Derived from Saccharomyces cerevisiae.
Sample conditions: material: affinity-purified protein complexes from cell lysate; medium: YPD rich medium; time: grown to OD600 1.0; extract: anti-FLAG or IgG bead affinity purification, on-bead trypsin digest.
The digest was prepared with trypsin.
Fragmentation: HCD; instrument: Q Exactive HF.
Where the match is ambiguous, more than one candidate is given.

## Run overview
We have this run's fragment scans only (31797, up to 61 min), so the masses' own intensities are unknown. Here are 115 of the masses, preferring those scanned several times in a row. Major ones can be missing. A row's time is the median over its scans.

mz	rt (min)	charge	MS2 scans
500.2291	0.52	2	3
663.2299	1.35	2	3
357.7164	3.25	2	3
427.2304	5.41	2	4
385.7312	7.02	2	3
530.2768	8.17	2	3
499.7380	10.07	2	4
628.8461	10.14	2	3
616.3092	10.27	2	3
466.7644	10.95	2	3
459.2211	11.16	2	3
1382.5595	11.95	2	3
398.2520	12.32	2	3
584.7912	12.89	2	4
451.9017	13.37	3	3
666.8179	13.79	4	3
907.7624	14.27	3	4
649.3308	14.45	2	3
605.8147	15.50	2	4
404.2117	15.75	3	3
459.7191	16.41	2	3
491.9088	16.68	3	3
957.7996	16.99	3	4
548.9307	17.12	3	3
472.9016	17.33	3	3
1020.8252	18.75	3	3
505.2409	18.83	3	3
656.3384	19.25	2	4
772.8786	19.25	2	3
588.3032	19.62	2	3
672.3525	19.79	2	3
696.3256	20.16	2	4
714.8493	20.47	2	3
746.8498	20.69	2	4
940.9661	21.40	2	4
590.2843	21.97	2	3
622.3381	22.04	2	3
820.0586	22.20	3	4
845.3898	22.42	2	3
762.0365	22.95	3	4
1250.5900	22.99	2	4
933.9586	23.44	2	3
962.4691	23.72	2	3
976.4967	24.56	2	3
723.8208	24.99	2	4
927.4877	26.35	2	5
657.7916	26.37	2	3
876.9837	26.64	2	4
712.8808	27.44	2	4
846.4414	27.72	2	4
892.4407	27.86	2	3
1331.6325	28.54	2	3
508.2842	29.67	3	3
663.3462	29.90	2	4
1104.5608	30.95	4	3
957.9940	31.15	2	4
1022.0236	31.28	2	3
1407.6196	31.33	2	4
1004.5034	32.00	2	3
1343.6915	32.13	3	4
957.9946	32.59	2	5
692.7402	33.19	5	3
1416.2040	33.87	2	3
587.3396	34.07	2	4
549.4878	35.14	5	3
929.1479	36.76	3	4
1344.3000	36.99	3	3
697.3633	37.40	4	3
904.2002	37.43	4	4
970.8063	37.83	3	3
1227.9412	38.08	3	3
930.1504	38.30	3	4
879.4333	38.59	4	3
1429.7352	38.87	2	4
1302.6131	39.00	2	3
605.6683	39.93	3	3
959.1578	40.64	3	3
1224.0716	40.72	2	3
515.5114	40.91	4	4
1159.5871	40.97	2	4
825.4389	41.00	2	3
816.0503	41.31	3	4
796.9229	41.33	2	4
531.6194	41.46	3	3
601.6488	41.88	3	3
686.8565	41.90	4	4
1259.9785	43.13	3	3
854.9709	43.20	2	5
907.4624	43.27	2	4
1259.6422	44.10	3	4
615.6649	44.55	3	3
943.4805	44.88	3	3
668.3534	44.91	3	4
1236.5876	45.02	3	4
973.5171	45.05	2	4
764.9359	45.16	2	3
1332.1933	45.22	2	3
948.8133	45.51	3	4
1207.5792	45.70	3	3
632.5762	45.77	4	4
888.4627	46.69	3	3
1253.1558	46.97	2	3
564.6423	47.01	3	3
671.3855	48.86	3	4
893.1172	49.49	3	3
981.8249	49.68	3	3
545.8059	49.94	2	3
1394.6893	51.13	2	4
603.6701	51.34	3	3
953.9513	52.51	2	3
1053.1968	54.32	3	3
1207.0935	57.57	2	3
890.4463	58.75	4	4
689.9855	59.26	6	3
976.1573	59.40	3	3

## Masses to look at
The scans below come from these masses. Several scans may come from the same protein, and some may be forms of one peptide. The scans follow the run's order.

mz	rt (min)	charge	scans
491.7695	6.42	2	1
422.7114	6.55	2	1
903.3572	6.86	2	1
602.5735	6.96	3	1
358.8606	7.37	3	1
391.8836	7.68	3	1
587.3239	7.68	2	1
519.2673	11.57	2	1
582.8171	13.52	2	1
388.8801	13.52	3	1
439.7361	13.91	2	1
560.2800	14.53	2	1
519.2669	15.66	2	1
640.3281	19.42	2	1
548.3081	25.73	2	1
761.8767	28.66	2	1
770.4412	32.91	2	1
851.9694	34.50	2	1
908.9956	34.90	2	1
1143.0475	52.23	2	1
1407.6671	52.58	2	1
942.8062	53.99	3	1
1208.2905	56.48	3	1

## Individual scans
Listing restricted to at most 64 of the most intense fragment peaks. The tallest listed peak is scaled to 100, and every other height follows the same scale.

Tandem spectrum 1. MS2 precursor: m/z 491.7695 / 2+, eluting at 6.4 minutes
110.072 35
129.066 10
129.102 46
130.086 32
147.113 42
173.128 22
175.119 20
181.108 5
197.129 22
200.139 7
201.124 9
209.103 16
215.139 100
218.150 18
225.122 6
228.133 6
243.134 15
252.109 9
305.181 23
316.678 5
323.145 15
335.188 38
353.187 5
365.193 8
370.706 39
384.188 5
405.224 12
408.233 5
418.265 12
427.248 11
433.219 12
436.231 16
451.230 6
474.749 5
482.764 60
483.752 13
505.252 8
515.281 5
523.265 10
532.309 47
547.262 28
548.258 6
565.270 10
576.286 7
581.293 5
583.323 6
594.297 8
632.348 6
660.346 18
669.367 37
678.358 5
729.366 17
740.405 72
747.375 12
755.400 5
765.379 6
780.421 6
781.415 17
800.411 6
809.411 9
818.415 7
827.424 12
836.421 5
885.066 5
Best match: EIAHNISAK (99%)
From: Large ribosomal subunit protein eL32 (RPL32, P38061)
Matched peaks: 147.113 is y1 +K; 218.150 is y2 +A; 305.181 is y3 +S; 418.265 is y4 +I; 532.309 is y5 +N; 669.367 is y6 +H; 335.188 is y6++; 740.405 is y7 +A; 370.706 is y7++; 427.248 is y8++ +I; 243.134 is b2 +EI; 451.230 is b4 +AH; 565.270 is b5 +N; 678.358 is b6 +I; 836.421 is b8 +SA; 129.102 is y1-H2O; 130.086 is y1-NH3; 200.139 is y2-H2O; 201.124 is y2-NH3; 515.281 is y5-NH3; 225.122 is b2-H2O; 433.219 is b4-H2O; 547.262 is b5-H2O; 660.346 is b6-H2O; 747.375 is b7-H2O; 818.415 is b8-H2O; 215.139 is a2; 482.764 is p-H2O++; 181.108 is int AH-CO; 209.103 is int AH; 228.133 is int NI; 252.109 is int HN; 323.145 is int AHN; 365.193 is int HNI; 436.231 is int IAHN; 110.072 is H immonium

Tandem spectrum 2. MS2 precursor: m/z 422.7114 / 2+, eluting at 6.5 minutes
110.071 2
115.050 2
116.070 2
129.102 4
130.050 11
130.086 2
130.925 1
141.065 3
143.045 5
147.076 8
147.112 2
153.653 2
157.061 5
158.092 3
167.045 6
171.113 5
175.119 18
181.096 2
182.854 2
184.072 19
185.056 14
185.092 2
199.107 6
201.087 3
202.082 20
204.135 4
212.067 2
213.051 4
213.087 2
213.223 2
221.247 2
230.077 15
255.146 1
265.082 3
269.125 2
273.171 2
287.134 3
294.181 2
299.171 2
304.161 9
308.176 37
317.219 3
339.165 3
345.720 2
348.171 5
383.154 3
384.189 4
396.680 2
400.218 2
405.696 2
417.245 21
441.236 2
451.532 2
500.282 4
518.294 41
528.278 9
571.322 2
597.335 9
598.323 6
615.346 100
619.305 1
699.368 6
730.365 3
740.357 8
Best match: NDPTIER (99%)
From: V-type proton ATPase subunit B (VMA2, P16140)
Matched peaks: 175.119 is y1 +R; 304.161 is y2 +E; 417.245 is y3 +I; 518.294 is y4 +T; 615.346 is y5 +P; 308.176 is y5++; 730.365 is y6 +D; 230.077 is b2 +ND; 158.092 is y1-NH3; 287.134 is y2-NH3; 400.218 is y3-NH3; 500.282 is y4-H2O; 597.335 is y5-H2O; 598.323 is y5-NH3; 299.171 is y5-H2O++; 212.067 is b2-H2O; 213.051 is b2-NH3; 202.082 is a2; 171.113 is int PT-CO; 181.096 is int PT-H2O; 185.092 is int DP-CO; 199.107 is int PT; 213.087 is int DP; 441.236 is int PTIE

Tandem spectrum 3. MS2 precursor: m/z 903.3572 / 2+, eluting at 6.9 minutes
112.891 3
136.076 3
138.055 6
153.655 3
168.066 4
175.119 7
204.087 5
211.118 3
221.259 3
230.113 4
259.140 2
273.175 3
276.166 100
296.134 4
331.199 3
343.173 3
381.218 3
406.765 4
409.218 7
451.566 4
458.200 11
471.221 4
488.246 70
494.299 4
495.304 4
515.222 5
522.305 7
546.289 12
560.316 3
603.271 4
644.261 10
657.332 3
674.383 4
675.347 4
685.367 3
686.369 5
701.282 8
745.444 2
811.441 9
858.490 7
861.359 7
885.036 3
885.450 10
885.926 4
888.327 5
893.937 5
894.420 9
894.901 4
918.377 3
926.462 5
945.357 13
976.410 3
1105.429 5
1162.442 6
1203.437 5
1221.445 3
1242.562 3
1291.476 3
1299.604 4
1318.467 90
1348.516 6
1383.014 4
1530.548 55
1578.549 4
Best match: ARDDADE(+57.02)DEEDPDTR (35%) or ARDDAD(+57.02)EDEEDPDTR (20%) or ARDDADED(+57.02)EEDPDTR (10%)
The peaks do not settle the modification site.
From: V-type proton ATPase subunit B (VMA2, P16140), if the peptide is right
Matched peaks (top candidate): 175.119 is y1 +R; 276.166 is y2 +T; 488.246 is y4 +PD; 603.271 is y5 +D; 861.359 is y7 +EE; 1162.442 is y9 +E(+57.02)D; 1348.516 is y11 +AD; 343.173 is b3 +ARD; 458.200 is b4 +D; 644.261 is b6 +AD; 945.357 is b8 +E(+57.02)D; 1203.437 is b10 +EE; 1318.467 is b11 +D; 1530.548 is b13 +PD; 259.140 is y2-NH3; 471.221 is y4-NH3; 211.118 is b2-NH3

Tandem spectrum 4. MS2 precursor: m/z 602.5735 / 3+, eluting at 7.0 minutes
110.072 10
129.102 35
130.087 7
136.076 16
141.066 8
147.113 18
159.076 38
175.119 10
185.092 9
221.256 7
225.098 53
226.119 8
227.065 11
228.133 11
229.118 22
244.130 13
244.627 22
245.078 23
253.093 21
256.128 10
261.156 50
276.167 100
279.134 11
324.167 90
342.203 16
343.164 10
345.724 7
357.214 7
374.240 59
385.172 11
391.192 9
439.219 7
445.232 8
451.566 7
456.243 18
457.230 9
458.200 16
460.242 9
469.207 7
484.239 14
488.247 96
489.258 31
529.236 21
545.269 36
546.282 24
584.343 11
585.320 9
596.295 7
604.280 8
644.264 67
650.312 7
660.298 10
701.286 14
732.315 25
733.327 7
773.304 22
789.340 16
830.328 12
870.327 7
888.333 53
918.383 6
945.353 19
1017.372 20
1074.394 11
Best match: ARDDADEDEED(+57.02)PDTR (55%) or ARDDADEDEE(+57.02)DPDTR (10%) or ARDDADEDE(+57.02)EDPDTR (5%)
The peaks do not settle the modification site.
From: V-type proton ATPase subunit B (VMA2, P16140), if the peptide is right
Matched peaks (top candidate): 175.119 is y1 +R; 276.167 is y2 +T; 391.192 is y3 +D; 488.247 is y4 +P; 244.627 is y4++; 660.298 is y5 +D(+57.02); 789.340 is y6 +E; 918.383 is y7 +E; 458.200 is b4; 529.236 is b5 +A; 644.264 is b6 +D; 773.304 is b7 +E; 888.333 is b8 +D; 1017.372 is b9 +E; 870.327 is b8-H2O

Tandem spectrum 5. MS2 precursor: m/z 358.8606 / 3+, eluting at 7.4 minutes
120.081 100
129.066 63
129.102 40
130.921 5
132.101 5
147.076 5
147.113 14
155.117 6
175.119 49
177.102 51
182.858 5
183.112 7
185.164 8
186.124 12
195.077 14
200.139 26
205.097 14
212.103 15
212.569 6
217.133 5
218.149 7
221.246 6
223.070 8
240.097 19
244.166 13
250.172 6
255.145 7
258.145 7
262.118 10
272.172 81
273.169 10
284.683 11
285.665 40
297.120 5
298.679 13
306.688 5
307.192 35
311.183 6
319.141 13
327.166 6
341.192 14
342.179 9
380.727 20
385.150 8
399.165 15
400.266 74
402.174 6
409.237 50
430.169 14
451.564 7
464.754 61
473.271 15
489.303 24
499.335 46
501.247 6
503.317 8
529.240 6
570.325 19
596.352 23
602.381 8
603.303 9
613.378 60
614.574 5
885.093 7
Best match: EQGFNVKPR (99%)
From: V-type proton ATPase subunit B (VMA2, P16140)
Matched peaks: 175.119 is y1 +R; 272.172 is y2 +P; 400.266 is y3 +K; 499.335 is y4 +V; 250.172 is y4++; 613.378 is y5 +N; 307.192 is y5++; 380.727 is y6++ +F; 409.237 is y7++ +G; 473.271 is y8++ +Q; 255.145 is y2-NH3; 596.352 is y5-NH3; 298.679 is y5-NH3++; 464.754 is y8-NH3++; 240.097 is b2-H2O; 297.120 is b3-H2O; 177.102 is int GF-CO; 205.097 is int GF; 262.118 is int FN; 319.141 is int GFN; 120.081 is F immonium

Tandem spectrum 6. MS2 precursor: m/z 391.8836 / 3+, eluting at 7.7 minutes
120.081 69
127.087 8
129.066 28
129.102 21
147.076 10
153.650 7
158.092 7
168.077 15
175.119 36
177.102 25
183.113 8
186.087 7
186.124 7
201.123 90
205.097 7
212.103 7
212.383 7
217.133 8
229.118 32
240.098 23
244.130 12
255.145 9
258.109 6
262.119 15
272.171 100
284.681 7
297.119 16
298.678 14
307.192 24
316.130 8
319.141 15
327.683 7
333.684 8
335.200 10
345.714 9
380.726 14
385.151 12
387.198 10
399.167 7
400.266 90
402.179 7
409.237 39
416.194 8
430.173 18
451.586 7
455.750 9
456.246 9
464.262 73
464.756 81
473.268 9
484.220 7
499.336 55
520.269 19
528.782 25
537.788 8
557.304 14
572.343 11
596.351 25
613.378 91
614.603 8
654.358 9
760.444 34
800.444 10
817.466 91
Relative to scan 5, the neutral mass is about 99.07 Da heavier. Shared peaks include scan 5's y2, y3, y4, y5, y5++, y6++, y7++ and y8++.
Best match: VEQGFNVKPR (99%)
From: V-type proton ATPase subunit B (VMA2, P16140)
Matched peaks: 175.119 is y1 +R; 272.171 is y2 +P; 400.266 is y3 +K; 499.336 is y4 +V; 613.378 is y5 +N; 307.192 is y5++; 760.444 is y6 +F; 380.726 is y6++; 817.466 is y7 +G; 409.237 is y7++; 473.268 is y8++ +Q; 537.788 is y9++ +E; 229.118 is b2 +VE; 158.092 is y1-NH3; 255.145 is y2-NH3; 596.351 is y5-NH3; 298.678 is y5-NH3++; 800.444 is y7-NH3; 464.756 is y8-NH3++; 528.782 is y9-H2O++; 201.123 is a2; 177.102 is int GF-CO; 186.087 is int QG; 205.097 is int GF; 240.098 is int EQ-H2O; 258.109 is int EQ; 262.119 is int FN; 319.141 is int GFN; 120.081 is F immonium

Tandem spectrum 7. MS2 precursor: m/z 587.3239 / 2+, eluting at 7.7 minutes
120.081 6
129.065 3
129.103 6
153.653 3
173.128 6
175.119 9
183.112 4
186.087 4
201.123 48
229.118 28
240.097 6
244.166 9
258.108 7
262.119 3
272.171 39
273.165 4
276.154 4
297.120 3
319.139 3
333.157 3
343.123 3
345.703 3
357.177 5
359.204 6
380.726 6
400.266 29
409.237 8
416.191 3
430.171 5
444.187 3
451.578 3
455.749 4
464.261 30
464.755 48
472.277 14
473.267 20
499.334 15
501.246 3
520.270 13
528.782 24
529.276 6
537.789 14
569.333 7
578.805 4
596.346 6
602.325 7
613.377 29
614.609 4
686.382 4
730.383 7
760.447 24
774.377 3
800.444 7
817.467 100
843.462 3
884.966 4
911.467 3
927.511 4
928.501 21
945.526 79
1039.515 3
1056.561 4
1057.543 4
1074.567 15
Same neutral mass as scan 6, in a different charge state and at about the same time. Recurring here: scan 6's y4, y5, y6, y6++, y7, y7++, y8++ and y9++.
Best match: VEQGFNVKPR (99%)
From: V-type proton ATPase subunit B (VMA2, P16140)
Matched peaks: 175.119 is y1 +R; 272.171 is y2 +P; 400.266 is y3 +K; 499.334 is y4 +V; 613.377 is y5 +N; 760.447 is y6 +F; 380.726 is y6++; 817.467 is y7 +G; 409.237 is y7++; 945.526 is y8 +Q; 473.267 is y8++; 1074.567 is y9 +E; 537.789 is y9++; 229.118 is b2 +VE; 357.177 is b3 +Q; 774.377 is b7; 596.346 is y5-NH3; 800.444 is y7-NH3; 928.501 is y8-NH3; 464.755 is y8-NH3++; 1056.561 is y9-H2O; 1057.543 is y9-NH3; 528.782 is y9-H2O++; 529.276 is y9-NH3++; 201.123 is a2; 578.805 is p-NH3++; 186.087 is int QG; 240.097 is int EQ-H2O; 258.108 is int EQ; 262.119 is int FN; 319.139 is int GFN; 333.157 is int QGF; 120.081 is F immonium

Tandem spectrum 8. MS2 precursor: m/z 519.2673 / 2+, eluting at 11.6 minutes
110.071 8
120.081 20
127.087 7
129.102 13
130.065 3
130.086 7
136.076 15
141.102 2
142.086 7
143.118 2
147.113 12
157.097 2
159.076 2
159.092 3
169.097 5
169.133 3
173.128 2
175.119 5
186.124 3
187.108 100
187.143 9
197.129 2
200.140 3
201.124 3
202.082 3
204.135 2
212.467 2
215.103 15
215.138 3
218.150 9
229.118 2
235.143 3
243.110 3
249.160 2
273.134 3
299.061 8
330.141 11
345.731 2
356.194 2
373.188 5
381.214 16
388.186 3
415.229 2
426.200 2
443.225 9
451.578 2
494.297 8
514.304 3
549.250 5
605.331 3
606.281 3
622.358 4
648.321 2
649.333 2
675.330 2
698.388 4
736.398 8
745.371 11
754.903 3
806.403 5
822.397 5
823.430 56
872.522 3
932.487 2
Best match: DVSNQLYAK (99%)
From: V-type proton ATPase subunit B (VMA2, P16140)
Matched peaks: 147.113 is y1 +K; 218.150 is y2 +A; 381.214 is y3 +Y; 494.297 is y4 +L; 622.358 is y5 +Q; 736.398 is y6 +N; 823.430 is y7 +S; 215.103 is b2 +DV; 129.102 is y1-H2O; 130.086 is y1-NH3; 200.140 is y2-H2O; 201.124 is y2-NH3; 605.331 is y5-NH3; 806.403 is y7-NH3; 187.108 is a2; 202.082 is int SN; 243.110 is int NQ; 330.141 is int SNQ; 356.194 is int NQL; 443.225 is int SNQL; 136.076 is Y immonium

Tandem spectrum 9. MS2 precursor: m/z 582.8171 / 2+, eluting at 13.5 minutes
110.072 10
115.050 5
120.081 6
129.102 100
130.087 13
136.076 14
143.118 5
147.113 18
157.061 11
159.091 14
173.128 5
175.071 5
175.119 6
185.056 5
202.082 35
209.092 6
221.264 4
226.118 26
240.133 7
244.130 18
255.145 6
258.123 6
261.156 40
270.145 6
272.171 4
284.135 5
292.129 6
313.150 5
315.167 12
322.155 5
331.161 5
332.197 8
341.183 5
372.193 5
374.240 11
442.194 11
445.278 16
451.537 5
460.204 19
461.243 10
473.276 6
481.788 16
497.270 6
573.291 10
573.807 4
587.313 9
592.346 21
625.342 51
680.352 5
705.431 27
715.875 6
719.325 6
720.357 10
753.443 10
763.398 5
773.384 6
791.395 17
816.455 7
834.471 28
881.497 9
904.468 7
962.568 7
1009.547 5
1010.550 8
Best match: SDKELFAINK (99%)
From: V-type proton ATPase subunit B (VMA2, P16140)
Matched peaks: 147.113 is y1 +K; 261.156 is y2 +N; 374.240 is y3 +I; 445.278 is y4 +A; 592.346 is y5 +F; 705.431 is y6 +L; 834.471 is y7 +E; 962.568 is y8 +K; 481.788 is y8++; 331.161 is b3 +SDK; 460.204 is b4 +E; 573.291 is b5 +L; 720.357 is b6 +F; 791.395 is b7 +A; 129.102 is y1-H2O; 130.087 is y1-NH3; 244.130 is y2-NH3; 816.455 is y7-H2O; 473.276 is y8-NH3++; 185.056 is b2-H2O; 313.150 is b3-H2O; 442.194 is b4-H2O; 773.384 is b7-H2O; 175.071 is a2; 763.398 is a7; 573.807 is p-H2O++; 332.197 is int LFA; 461.243 is int ELFA; 120.081 is F immonium

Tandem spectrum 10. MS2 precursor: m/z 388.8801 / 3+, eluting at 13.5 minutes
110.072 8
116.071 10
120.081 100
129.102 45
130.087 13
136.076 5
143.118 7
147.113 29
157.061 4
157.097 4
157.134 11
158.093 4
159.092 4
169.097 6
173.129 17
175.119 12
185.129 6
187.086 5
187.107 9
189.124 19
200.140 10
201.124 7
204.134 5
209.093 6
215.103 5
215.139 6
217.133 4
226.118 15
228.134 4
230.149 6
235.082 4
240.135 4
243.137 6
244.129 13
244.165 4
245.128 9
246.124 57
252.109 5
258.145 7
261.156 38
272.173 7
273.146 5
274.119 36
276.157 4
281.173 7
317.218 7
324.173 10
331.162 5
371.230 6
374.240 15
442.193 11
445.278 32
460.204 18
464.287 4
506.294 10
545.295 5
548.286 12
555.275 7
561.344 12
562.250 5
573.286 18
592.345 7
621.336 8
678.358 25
Same neutral mass as scan 9, at another charge and at about the same time. The peaks in common include scan 9's b3, b4, b5, y1, y2, y3, y4 and y5.
Best match: SDKELFAINK (99%)
From: V-type proton ATPase subunit B (VMA2, P16140)
Matched peaks: 147.113 is y1 +K; 261.156 is y2 +N; 374.240 is y3 +I; 445.278 is y4 +A; 592.345 is y5 +F; 331.162 is b3 +SDK; 460.204 is b4 +E; 573.286 is b5 +L; 129.102 is y1-H2O; 130.087 is y1-NH3; 244.129 is y2-NH3; 442.193 is b4-H2O; 555.275 is b5-H2O; 545.295 is a5; 371.230 is int KEL; 120.081 is F immonium

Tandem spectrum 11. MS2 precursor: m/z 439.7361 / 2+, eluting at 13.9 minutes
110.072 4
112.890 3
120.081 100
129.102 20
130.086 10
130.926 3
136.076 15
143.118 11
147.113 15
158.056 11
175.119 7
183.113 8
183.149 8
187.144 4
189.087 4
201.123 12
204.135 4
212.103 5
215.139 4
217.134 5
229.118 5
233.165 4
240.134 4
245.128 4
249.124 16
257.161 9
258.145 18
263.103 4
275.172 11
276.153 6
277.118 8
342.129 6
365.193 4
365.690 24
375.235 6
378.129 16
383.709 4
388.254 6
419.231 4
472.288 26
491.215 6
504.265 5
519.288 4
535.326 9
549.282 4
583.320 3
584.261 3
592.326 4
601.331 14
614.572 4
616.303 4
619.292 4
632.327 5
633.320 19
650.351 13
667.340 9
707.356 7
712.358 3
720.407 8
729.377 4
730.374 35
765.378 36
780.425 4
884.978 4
Best match: IDDFIQK (99%)
From: Zinc finger chaperone ZPR1 (ZPR1, P53303)
Matched peaks: 147.113 is y1 +K; 275.172 is y2 +Q; 388.254 is y3 +I; 535.326 is y4 +F; 650.351 is y5 +D; 765.378 is y6 +D; 229.118 is b2 +ID; 491.215 is b4 +DF; 129.102 is y1-H2O; 130.086 is y1-NH3; 257.161 is y2-H2O; 258.145 is y2-NH3; 633.320 is y5-NH3; 201.123 is a2; 263.103 is int DF; 378.129 is int DDF; 120.081 is F immonium

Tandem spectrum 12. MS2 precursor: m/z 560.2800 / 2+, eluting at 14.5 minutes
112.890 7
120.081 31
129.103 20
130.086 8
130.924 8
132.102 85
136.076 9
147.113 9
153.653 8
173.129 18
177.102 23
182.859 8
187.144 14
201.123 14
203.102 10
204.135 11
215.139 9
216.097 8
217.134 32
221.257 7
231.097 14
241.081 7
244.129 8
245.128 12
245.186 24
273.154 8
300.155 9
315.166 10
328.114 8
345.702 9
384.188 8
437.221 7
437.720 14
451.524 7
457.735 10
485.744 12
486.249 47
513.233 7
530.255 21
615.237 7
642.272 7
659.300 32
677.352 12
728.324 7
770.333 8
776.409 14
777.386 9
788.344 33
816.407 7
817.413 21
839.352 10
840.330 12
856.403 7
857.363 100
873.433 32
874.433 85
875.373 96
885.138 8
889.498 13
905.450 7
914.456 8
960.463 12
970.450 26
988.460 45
Best match: KDASQEESLI (99%)
From: V-type proton ATPase subunit B (VMA2, P16140)
Matched peaks: 132.102 is y1 +I; 245.186 is y2 +L; 244.129 is b2 +KD; 315.166 is b3 +A; 530.255 is b5 +SQ; 659.300 is b6 +E; 788.344 is b7 +E; 875.373 is b8 +S; 988.460 is b9 +L; 384.188 is b4-H2O; 513.233 is b5-NH3; 642.272 is b6-NH3; 770.333 is b7-H2O; 857.363 is b8-H2O; 970.450 is b9-H2O; 960.463 is a9; 173.129 is int SL-CO; 201.123 is int SL; 216.097 is int SQ

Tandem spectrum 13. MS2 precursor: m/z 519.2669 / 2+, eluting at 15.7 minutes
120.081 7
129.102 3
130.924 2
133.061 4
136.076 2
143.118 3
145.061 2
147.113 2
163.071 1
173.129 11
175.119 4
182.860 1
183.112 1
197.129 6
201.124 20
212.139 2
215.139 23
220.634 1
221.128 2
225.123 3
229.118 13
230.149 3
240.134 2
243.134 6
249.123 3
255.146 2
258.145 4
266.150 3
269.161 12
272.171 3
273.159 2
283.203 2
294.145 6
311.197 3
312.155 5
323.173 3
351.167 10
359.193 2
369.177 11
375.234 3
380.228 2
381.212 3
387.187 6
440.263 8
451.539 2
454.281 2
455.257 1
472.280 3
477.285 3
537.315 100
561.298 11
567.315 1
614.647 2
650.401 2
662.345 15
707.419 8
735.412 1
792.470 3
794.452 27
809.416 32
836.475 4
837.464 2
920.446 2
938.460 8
Best match: VEFTGESLR (99%)
From: V-type proton ATPase subunit B (VMA2, P16140)
Matched peaks: 175.119 is y1 +R; 375.234 is y3 +SL; 561.298 is y5 +GE; 662.345 is y6 +T; 809.416 is y7 +F; 938.460 is y8 +E; 229.118 is b2 +VE; 920.446 is y8-H2O; 201.124 is a2; 387.187 is int GESL; 120.081 is F immonium

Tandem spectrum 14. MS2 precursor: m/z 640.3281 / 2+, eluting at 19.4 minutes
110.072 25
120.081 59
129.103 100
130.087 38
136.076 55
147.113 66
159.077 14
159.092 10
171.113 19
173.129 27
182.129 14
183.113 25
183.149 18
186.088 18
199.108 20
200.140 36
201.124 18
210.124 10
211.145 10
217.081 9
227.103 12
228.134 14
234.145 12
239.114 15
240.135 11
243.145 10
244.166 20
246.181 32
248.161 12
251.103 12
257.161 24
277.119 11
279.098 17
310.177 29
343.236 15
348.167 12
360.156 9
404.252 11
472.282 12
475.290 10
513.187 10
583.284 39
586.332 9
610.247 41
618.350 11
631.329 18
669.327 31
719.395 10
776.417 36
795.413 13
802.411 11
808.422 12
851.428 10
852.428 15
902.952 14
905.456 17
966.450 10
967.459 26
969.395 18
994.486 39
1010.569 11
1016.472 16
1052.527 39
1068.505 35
Best match: QVFEGTSGIDVK (99%)
From: V-type proton ATPase subunit B (VMA2, P16140)
Matched peaks: 147.113 is y1 +K; 246.181 is y2 +V; 618.350 is y6; 719.395 is y7 +T; 776.417 is y8 +G; 905.456 is y9 +E; 1052.527 is y10 +F; 228.134 is b2 +QV; 129.103 is y1-H2O; 130.087 is y1-NH3; 210.124 is b2-H2O; 1016.472 is b10-H2O; 200.140 is a2; 631.329 is p-H2O++; 120.081 is F immonium

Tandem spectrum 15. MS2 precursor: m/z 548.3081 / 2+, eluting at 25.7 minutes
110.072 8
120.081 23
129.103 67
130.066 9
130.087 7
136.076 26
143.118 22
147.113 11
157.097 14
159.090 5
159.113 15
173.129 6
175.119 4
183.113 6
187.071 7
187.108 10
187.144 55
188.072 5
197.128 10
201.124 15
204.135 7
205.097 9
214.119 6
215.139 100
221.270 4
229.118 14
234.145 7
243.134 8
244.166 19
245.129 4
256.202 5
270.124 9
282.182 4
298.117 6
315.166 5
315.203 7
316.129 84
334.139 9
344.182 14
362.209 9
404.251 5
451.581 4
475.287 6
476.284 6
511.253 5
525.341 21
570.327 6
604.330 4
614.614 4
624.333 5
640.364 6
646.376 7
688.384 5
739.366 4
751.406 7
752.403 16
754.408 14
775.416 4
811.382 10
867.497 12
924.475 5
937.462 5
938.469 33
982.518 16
Best match: IDINDPLAPK (99%)
From: Inorganic pyrophosphatase (IPP1, P00817)
Matched peaks: 147.113 is y1 +K; 244.166 is y2 +P; 315.203 is y3 +A; 525.341 is y5 +PL; 640.364 is y6 +D; 754.408 is y7 +N; 867.497 is y8 +I; 982.518 is y9 +D; 229.118 is b2 +ID; 129.103 is y1-H2O; 130.087 is y1-NH3; 201.124 is a2

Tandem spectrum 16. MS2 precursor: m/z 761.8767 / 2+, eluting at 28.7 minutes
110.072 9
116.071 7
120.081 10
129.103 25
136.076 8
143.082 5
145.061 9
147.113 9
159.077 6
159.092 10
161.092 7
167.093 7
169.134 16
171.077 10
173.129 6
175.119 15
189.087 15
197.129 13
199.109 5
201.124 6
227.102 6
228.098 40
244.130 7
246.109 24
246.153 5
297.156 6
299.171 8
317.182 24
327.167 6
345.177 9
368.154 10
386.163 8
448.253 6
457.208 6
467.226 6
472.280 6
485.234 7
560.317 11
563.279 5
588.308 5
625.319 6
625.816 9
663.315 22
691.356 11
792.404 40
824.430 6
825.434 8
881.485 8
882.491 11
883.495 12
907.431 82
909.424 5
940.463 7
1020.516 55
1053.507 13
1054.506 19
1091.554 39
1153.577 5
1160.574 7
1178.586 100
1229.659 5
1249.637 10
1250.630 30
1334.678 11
Best match: STGVSAIDTMNSIAR (99%)
From: V-type proton ATPase subunit B (VMA2, P16140)
Matched peaks: 175.119 is y1 +R; 246.153 is y2 +A; 560.317 is y5 +NSI; 691.356 is y6 +M; 792.404 is y7 +T; 907.431 is y8 +D; 1020.516 is y9 +I; 1091.554 is y10 +A; 1178.586 is y11 +S; 1334.678 is y13 +GV; 189.087 is b2 +ST; 246.109 is b3 +G; 345.177 is b4 +V; 1160.574 is y11-H2O; 171.077 is b2-H2O; 228.098 is b3-H2O; 327.167 is b4-H2O; 485.234 is b6-H2O; 161.092 is a2; 317.182 is a4; 159.077 is int TG; 173.129 is int SI-CO; 201.124 is int SI; 244.130 is int GVS

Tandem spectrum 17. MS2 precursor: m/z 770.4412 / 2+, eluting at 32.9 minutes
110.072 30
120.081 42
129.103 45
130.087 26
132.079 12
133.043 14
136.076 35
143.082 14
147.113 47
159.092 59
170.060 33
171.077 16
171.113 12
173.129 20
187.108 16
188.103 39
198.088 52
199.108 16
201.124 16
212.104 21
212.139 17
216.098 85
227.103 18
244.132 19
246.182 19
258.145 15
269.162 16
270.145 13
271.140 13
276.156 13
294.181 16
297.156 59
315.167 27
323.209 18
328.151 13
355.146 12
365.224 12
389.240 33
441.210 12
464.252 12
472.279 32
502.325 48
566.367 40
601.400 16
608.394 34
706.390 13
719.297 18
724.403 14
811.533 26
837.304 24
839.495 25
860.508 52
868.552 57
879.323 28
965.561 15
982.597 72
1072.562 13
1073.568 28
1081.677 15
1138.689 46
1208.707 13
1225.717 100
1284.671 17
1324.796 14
Best match: NTVSGVNGPLVILEK (99%)
From: V-type proton ATPase subunit B (VMA2, P16140)
Matched peaks: 147.113 is y1 +K; 276.156 is y2 +E; 389.240 is y3 +L; 502.325 is y4 +I; 601.400 is y5 +V; 811.533 is y7 +PL; 868.552 is y8 +G; 982.597 is y9 +N; 1138.689 is y11 +GV; 1225.717 is y12 +S; 1324.796 is y13 +V; 216.098 is b2 +NT; 315.167 is b3 +V; 129.103 is y1-H2O; 130.087 is y1-NH3; 258.145 is y2-H2O; 965.561 is y9-NH3; 198.088 is b2-H2O; 297.156 is b3-H2O; 441.210 is b5-H2O; 188.103 is a2; 173.129 is int TV-CO; 187.108 is int VS; 201.124 is int TV; 244.132 is int VSG; 271.140 is int GVN

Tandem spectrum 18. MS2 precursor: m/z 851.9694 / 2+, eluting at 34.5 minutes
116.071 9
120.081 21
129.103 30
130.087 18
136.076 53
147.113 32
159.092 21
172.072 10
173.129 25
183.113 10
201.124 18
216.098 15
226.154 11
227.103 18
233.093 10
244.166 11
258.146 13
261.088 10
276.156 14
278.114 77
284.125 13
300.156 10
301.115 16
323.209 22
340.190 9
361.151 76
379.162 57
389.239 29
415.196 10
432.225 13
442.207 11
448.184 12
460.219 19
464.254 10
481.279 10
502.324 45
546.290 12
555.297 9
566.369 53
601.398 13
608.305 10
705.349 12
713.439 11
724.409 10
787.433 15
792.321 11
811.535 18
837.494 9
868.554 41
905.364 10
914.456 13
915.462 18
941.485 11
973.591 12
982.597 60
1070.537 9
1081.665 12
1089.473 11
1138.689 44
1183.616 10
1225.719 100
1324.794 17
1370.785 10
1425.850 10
Relative to scan 17, the neutral mass is about 163.06 Da heavier. Recurring here: that scan's y4, y5, y7, y8, y9, y11, y12 and y13. Moved by the same mass: scan 17's b2 to 379.162 (b3 here).
Best match: YNTVSGVNGPLVILEK (99%)
From: V-type proton ATPase subunit B (VMA2, P16140)
Matched peaks: 147.113 is y1 +K; 276.156 is y2 +E; 389.239 is y3 +L; 502.324 is y4 +I; 601.398 is y5 +V; 811.535 is y7 +PL; 868.554 is y8 +G; 982.597 is y9 +N; 1081.665 is y10 +V; 1138.689 is y11 +G; 1225.719 is y12 +S; 1324.794 is y13 +V; 1425.850 is y14 +T; 278.114 is b2 +YN; 379.162 is b3 +T; 129.103 is y1-H2O; 130.087 is y1-NH3; 258.146 is y2-H2O; 261.088 is b2-NH3; 361.151 is b3-H2O; 460.219 is b4-H2O; 1183.616 is b12-H2O; 172.072 is int NG; 173.129 is int TV-CO; 183.113 is int TV-H2O; 201.124 is int TV; 216.098 is int NT; 136.076 is Y immonium

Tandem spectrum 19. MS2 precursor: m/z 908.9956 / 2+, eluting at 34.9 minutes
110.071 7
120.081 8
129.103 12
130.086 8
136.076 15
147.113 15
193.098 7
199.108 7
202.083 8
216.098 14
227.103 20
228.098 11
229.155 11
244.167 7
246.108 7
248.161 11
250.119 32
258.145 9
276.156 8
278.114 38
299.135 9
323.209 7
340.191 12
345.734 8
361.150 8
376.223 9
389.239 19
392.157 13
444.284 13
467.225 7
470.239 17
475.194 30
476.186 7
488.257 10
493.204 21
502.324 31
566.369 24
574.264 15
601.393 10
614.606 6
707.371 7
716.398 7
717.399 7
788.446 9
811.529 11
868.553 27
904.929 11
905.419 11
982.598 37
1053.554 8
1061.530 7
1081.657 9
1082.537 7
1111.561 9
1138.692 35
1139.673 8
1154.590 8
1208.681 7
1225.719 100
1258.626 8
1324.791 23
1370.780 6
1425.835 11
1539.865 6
Relative to scan 18, the neutral mass is about 114.05 Da heavier. Shared peaks include that scan's y7, y8, y9, y10, y11, y12, y13 and y14. Shifted by that mass: scan 18's b2 to 392.157 (b3 here), b3 to 493.204 (b4 here).
Best match: NYNTVSGVNGPLVILEK (99%)
From: V-type proton ATPase subunit B (VMA2, P16140)
Matched peaks: 147.113 is y1 +K; 276.156 is y2 +E; 389.239 is y3 +L; 502.324 is y4 +I; 601.393 is y5 +V; 811.529 is y7 +PL; 868.553 is y8 +G; 982.598 is y9 +N; 1081.657 is y10 +V; 1138.692 is y11 +G; 1225.719 is y12 +S; 1324.791 is y13 +V; 1425.835 is y14 +T; 1539.865 is y15 +N; 278.114 is b2 +NY; 392.157 is b3 +N; 493.204 is b4 +T; 129.103 is y1-H2O; 130.086 is y1-NH3; 258.145 is y2-H2O; 1208.681 is y12-NH3; 475.194 is b4-H2O; 574.264 is b5-H2O; 250.119 is a2; 216.098 is int NT; 136.076 is Y immonium

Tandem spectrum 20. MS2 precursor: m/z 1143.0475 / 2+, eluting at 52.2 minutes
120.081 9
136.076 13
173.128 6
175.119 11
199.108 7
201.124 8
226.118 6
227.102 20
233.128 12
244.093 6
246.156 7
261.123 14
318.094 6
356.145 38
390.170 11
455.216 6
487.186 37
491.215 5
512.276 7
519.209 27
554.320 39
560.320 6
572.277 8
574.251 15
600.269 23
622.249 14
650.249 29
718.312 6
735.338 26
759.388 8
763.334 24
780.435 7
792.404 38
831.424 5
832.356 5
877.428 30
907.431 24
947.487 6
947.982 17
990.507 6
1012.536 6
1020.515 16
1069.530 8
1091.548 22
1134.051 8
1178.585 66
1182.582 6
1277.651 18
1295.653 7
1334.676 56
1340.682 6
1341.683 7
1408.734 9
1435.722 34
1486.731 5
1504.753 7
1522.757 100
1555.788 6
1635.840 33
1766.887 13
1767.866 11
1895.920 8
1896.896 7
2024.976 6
Relative to scan 16, this peptide measures about 762.34 Da heavier. Recurring here: scan 16's y2, y5, y7, y8, y9, y10, y11 and y13.
Best match: YPEEMISTGVSAIDTMNSIAR (99%)
From: V-type proton ATPase subunit B (VMA2, P16140)
Matched peaks: 175.119 is y1 +R; 246.156 is y2 +A; 560.320 is y5 +NSI; 792.404 is y7 +TM; 907.431 is y8 +D; 1020.515 is y9 +I; 1091.548 is y10 +A; 1178.585 is y11 +S; 1277.651 is y12 +V; 1334.676 is y13 +G; 1435.722 is y14 +T; 1522.757 is y15 +S; 1635.840 is y16 +I; 1766.887 is y17 +M; 1895.920 is y18 +E; 2024.976 is y19 +E; 261.123 is b2 +YP; 390.170 is b3 +E; 519.209 is b4 +E; 650.249 is b5 +M; 763.334 is b6 +I; 1504.753 is y15-H2O; 832.356 is b7-H2O; 233.128 is a2; 491.215 is a4; 735.338 is a6; 173.128 is int IS-CO; 199.108 is int PE-CO; 201.124 is int IS; 227.102 is int PE; 356.145 is int PEE; 487.186 is int PEEM; 600.269 is int PEEMI; 136.076 is Y immonium

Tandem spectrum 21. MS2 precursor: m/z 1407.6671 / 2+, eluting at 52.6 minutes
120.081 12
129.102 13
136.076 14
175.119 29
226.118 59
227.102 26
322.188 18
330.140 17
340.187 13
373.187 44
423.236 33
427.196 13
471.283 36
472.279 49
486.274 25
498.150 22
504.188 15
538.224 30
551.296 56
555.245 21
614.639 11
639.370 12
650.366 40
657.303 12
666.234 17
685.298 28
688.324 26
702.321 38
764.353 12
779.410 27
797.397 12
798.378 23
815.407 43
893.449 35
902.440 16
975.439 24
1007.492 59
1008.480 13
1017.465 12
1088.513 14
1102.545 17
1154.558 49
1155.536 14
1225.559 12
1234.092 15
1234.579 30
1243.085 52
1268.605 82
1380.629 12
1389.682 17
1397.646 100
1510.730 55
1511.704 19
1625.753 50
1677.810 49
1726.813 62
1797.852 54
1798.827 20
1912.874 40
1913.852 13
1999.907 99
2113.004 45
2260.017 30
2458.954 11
Best match: GSANPQFLSDATDIENFNNEVQTFR (90%)
From: Zinc finger chaperone ZPR1 (ZPR1, P53303)
Matched peaks: 175.119 is y1 +R; 322.188 is y2 +F; 423.236 is y3 +T; 551.296 is y4 +Q; 650.366 is y5 +V; 779.410 is y6 +E; 893.449 is y7 +N; 1007.492 is y8 +N; 1154.558 is y9 +F; 1268.605 is y10 +N; 1397.646 is y11 +E; 1510.730 is y12 +I; 1625.753 is y13 +D; 1726.813 is y14 +T; 1797.852 is y15 +A; 1912.874 is y16 +D; 1999.907 is y17 +S; 2113.004 is y18 +L; 1243.085 is y21++ +PQF; 330.140 is b4; 427.196 is b5 +P; 702.321 is b7 +QF; 815.407 is b8 +L; 902.440 is b9 +S; 1017.465 is b10 +D; 1088.513 is b11 +A; 1380.629 is y11-NH3; 1234.092 is y21-H2O++; 1234.579 is y21-NH3++; 538.224 is b6-NH3; 685.298 is b7-NH3; 797.397 is b8-H2O; 798.378 is b8-NH3; 226.118 is int PQ; 373.187 is int PQF; 486.274 is int PQFL; 120.081 is F immonium

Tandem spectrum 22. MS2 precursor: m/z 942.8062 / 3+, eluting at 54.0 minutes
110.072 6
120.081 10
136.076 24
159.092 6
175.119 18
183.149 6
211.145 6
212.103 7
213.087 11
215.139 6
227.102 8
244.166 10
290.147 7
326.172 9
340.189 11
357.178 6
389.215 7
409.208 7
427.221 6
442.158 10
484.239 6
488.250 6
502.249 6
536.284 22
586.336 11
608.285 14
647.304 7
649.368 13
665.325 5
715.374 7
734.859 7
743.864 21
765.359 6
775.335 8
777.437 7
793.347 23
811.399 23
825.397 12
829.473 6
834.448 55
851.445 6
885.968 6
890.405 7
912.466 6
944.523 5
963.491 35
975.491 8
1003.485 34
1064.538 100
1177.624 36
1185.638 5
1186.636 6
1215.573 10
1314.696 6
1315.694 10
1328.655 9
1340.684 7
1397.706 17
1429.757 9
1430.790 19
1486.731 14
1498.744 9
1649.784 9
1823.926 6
Best match: PNDDITHPIPDLTGYITEGQIFVDR (99%)
From: V-type proton ATPase subunit B (VMA2, P16140)
Matched peaks: 175.119 is y1 +R; 290.147 is y2 +D; 389.215 is y3 +V; 536.284 is y4 +F; 649.368 is y5 +I; 834.448 is y7 +GQ; 963.491 is y8 +E; 1064.538 is y9 +T; 1177.624 is y10 +I; 1340.684 is y11 +Y; 1397.706 is y12 +G; 1498.744 is y13 +T; 1823.926 is y16 +PDL; 912.466 is y16++; 212.103 is b2 +PN; 442.158 is b4 +DD; 793.347 is b7 +ITH; 890.405 is b8 +P; 1003.485 is b9 +I; 502.249 is b9++; 1215.573 is b11 +PD; 608.285 is b11++; 1328.655 is b12 +L; 1486.731 is b14 +TG; 743.864 is b14++; 1649.784 is b15 +Y; 825.397 is b15++; 775.335 is b7-H2O; 734.859 is b14-H2O++; 765.359 is a7; 975.491 is a9; 183.149 is int PI-CO; 211.145 is int PI; 213.087 is int PD; 215.139 is int IT; 326.172 is int IPD; 427.221 is int PDLT; 484.239 is int PDLTG; 647.304 is int PDLTGY; 110.072 is H immonium; 120.081 is F immonium; 136.076 is Y immonium

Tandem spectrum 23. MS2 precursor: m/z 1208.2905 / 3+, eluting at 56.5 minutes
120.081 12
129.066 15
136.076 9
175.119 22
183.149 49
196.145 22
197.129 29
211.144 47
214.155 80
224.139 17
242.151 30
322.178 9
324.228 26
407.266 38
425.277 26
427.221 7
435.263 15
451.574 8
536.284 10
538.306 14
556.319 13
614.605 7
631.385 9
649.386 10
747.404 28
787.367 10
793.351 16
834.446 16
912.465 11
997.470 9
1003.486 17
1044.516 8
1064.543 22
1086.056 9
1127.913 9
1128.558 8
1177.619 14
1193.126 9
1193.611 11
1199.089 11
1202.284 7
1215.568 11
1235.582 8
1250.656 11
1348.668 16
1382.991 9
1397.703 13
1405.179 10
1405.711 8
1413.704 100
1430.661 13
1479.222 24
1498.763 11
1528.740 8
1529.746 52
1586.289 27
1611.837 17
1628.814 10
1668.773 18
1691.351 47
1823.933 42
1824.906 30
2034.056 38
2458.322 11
Relative to scan 22, the neutral mass is about 796.45 Da heavier. Recurring here: scan 22's y4, y7, y9, y10, y12, y13, y16 and y16++.
Best match: QIPILTMPNDDITHPIPDLTGYITEGQIFVDR (99%)
From: V-type proton ATPase subunit B (VMA2, P16140)
Matched peaks: 175.119 is y1 +R; 536.284 is y4 +FVD; 834.446 is y7 +GQI; 1064.543 is y9 +TE; 1177.619 is y10 +I; 1397.703 is y12 +GY; 1498.763 is y13 +T; 1611.837 is y14 +L; 1823.933 is y16 +PD; 912.465 is y16++; 2034.056 is y18 +PI; 1086.056 is y19++ +H; 1193.126 is y21++ +IT; 1250.656 is y22++ +D; 1413.704 is y25++ +PND; 1479.222 is y26++ +M; 1529.746 is y27++ +T; 1586.289 is y28++ +L; 1691.351 is y30++ +PI; 1127.913 is y30+++; 242.151 is b2 +QI; 1405.179 is y25-NH3++; 224.139 is b2-H2O; 322.178 is b3-NH3; 435.263 is b4-NH3; 649.386 is b6-NH3; 214.155 is a2; 1202.284 is p-H2O+++; 183.149 is int IP-CO; 211.144 is int IP; 324.228 is int IPI; 425.277 is int PILT; 427.221 is int PDLT; 556.319 is int PILTM; 120.081 is F immonium; 136.076 is Y immonium

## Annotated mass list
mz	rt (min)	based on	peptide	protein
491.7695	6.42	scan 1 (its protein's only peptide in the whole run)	EIAHNISAK	RPL32 (rests on one peptide)
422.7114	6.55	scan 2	NDPTIER	VMA2
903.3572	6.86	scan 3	ARDDADE(+57.02)DEEDPDTR (only a guess)	VMA2, if the peptide is right
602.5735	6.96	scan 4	ARDDADEDEED(+57.02)PDTR (uncertain)	VMA2, if the peptide is right
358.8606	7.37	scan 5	EQGFNVKPR	VMA2
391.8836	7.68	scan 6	VEQGFNVKPR	VMA2
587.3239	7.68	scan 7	VEQGFNVKPR	VMA2
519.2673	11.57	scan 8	DVSNQLYAK	VMA2
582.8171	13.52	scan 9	SDKELFAINK	VMA2
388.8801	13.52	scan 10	SDKELFAINK	VMA2
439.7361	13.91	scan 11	IDDFIQK	ZPR1
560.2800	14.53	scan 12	KDASQEESLI	VMA2
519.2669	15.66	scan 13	VEFTGESLR	VMA2
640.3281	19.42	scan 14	QVFEGTSGIDVK	VMA2
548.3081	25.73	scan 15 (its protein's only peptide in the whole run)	IDINDPLAPK	IPP1 (rests on one peptide)
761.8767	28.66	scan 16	STGVSAIDTMNSIAR	VMA2
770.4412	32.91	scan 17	NTVSGVNGPLVILEK	VMA2
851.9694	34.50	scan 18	YNTVSGVNGPLVILEK	VMA2
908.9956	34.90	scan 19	NYNTVSGVNGPLVILEK	VMA2
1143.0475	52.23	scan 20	YPEEMISTGVSAIDTMNSIAR	VMA2
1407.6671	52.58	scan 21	GSANPQFLSDATDIENFNNEVQTFR	ZPR1
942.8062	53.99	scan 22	PNDDITHPIPDLTGYITEGQIFVDR	VMA2
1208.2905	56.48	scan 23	QIPILTMPNDDITHPIPDLTGYITEGQIFVDR	VMA2

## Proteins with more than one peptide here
- Scans 2, 5, 6, 7, 8, 9, 10, 12, 13, 14, 16, 17, 18, 19, 20, 22 and 23: 15 peptides of V-type proton ATPase subunit B (VMA2, P16140). These scans cover residues 4-13, 16-25, 27-43, 78-89, 93-101, 146-166, 246-252, 331-362, 398-406 and 508-517 of its 517 residues. Scans 3 and 4 may belong here too.
- Scans 11 and 21: 2 peptides of Zinc finger chaperone ZPR1 (ZPR1, P53303). These scans cover residues 176-182 and 268-292 of its 486 residues.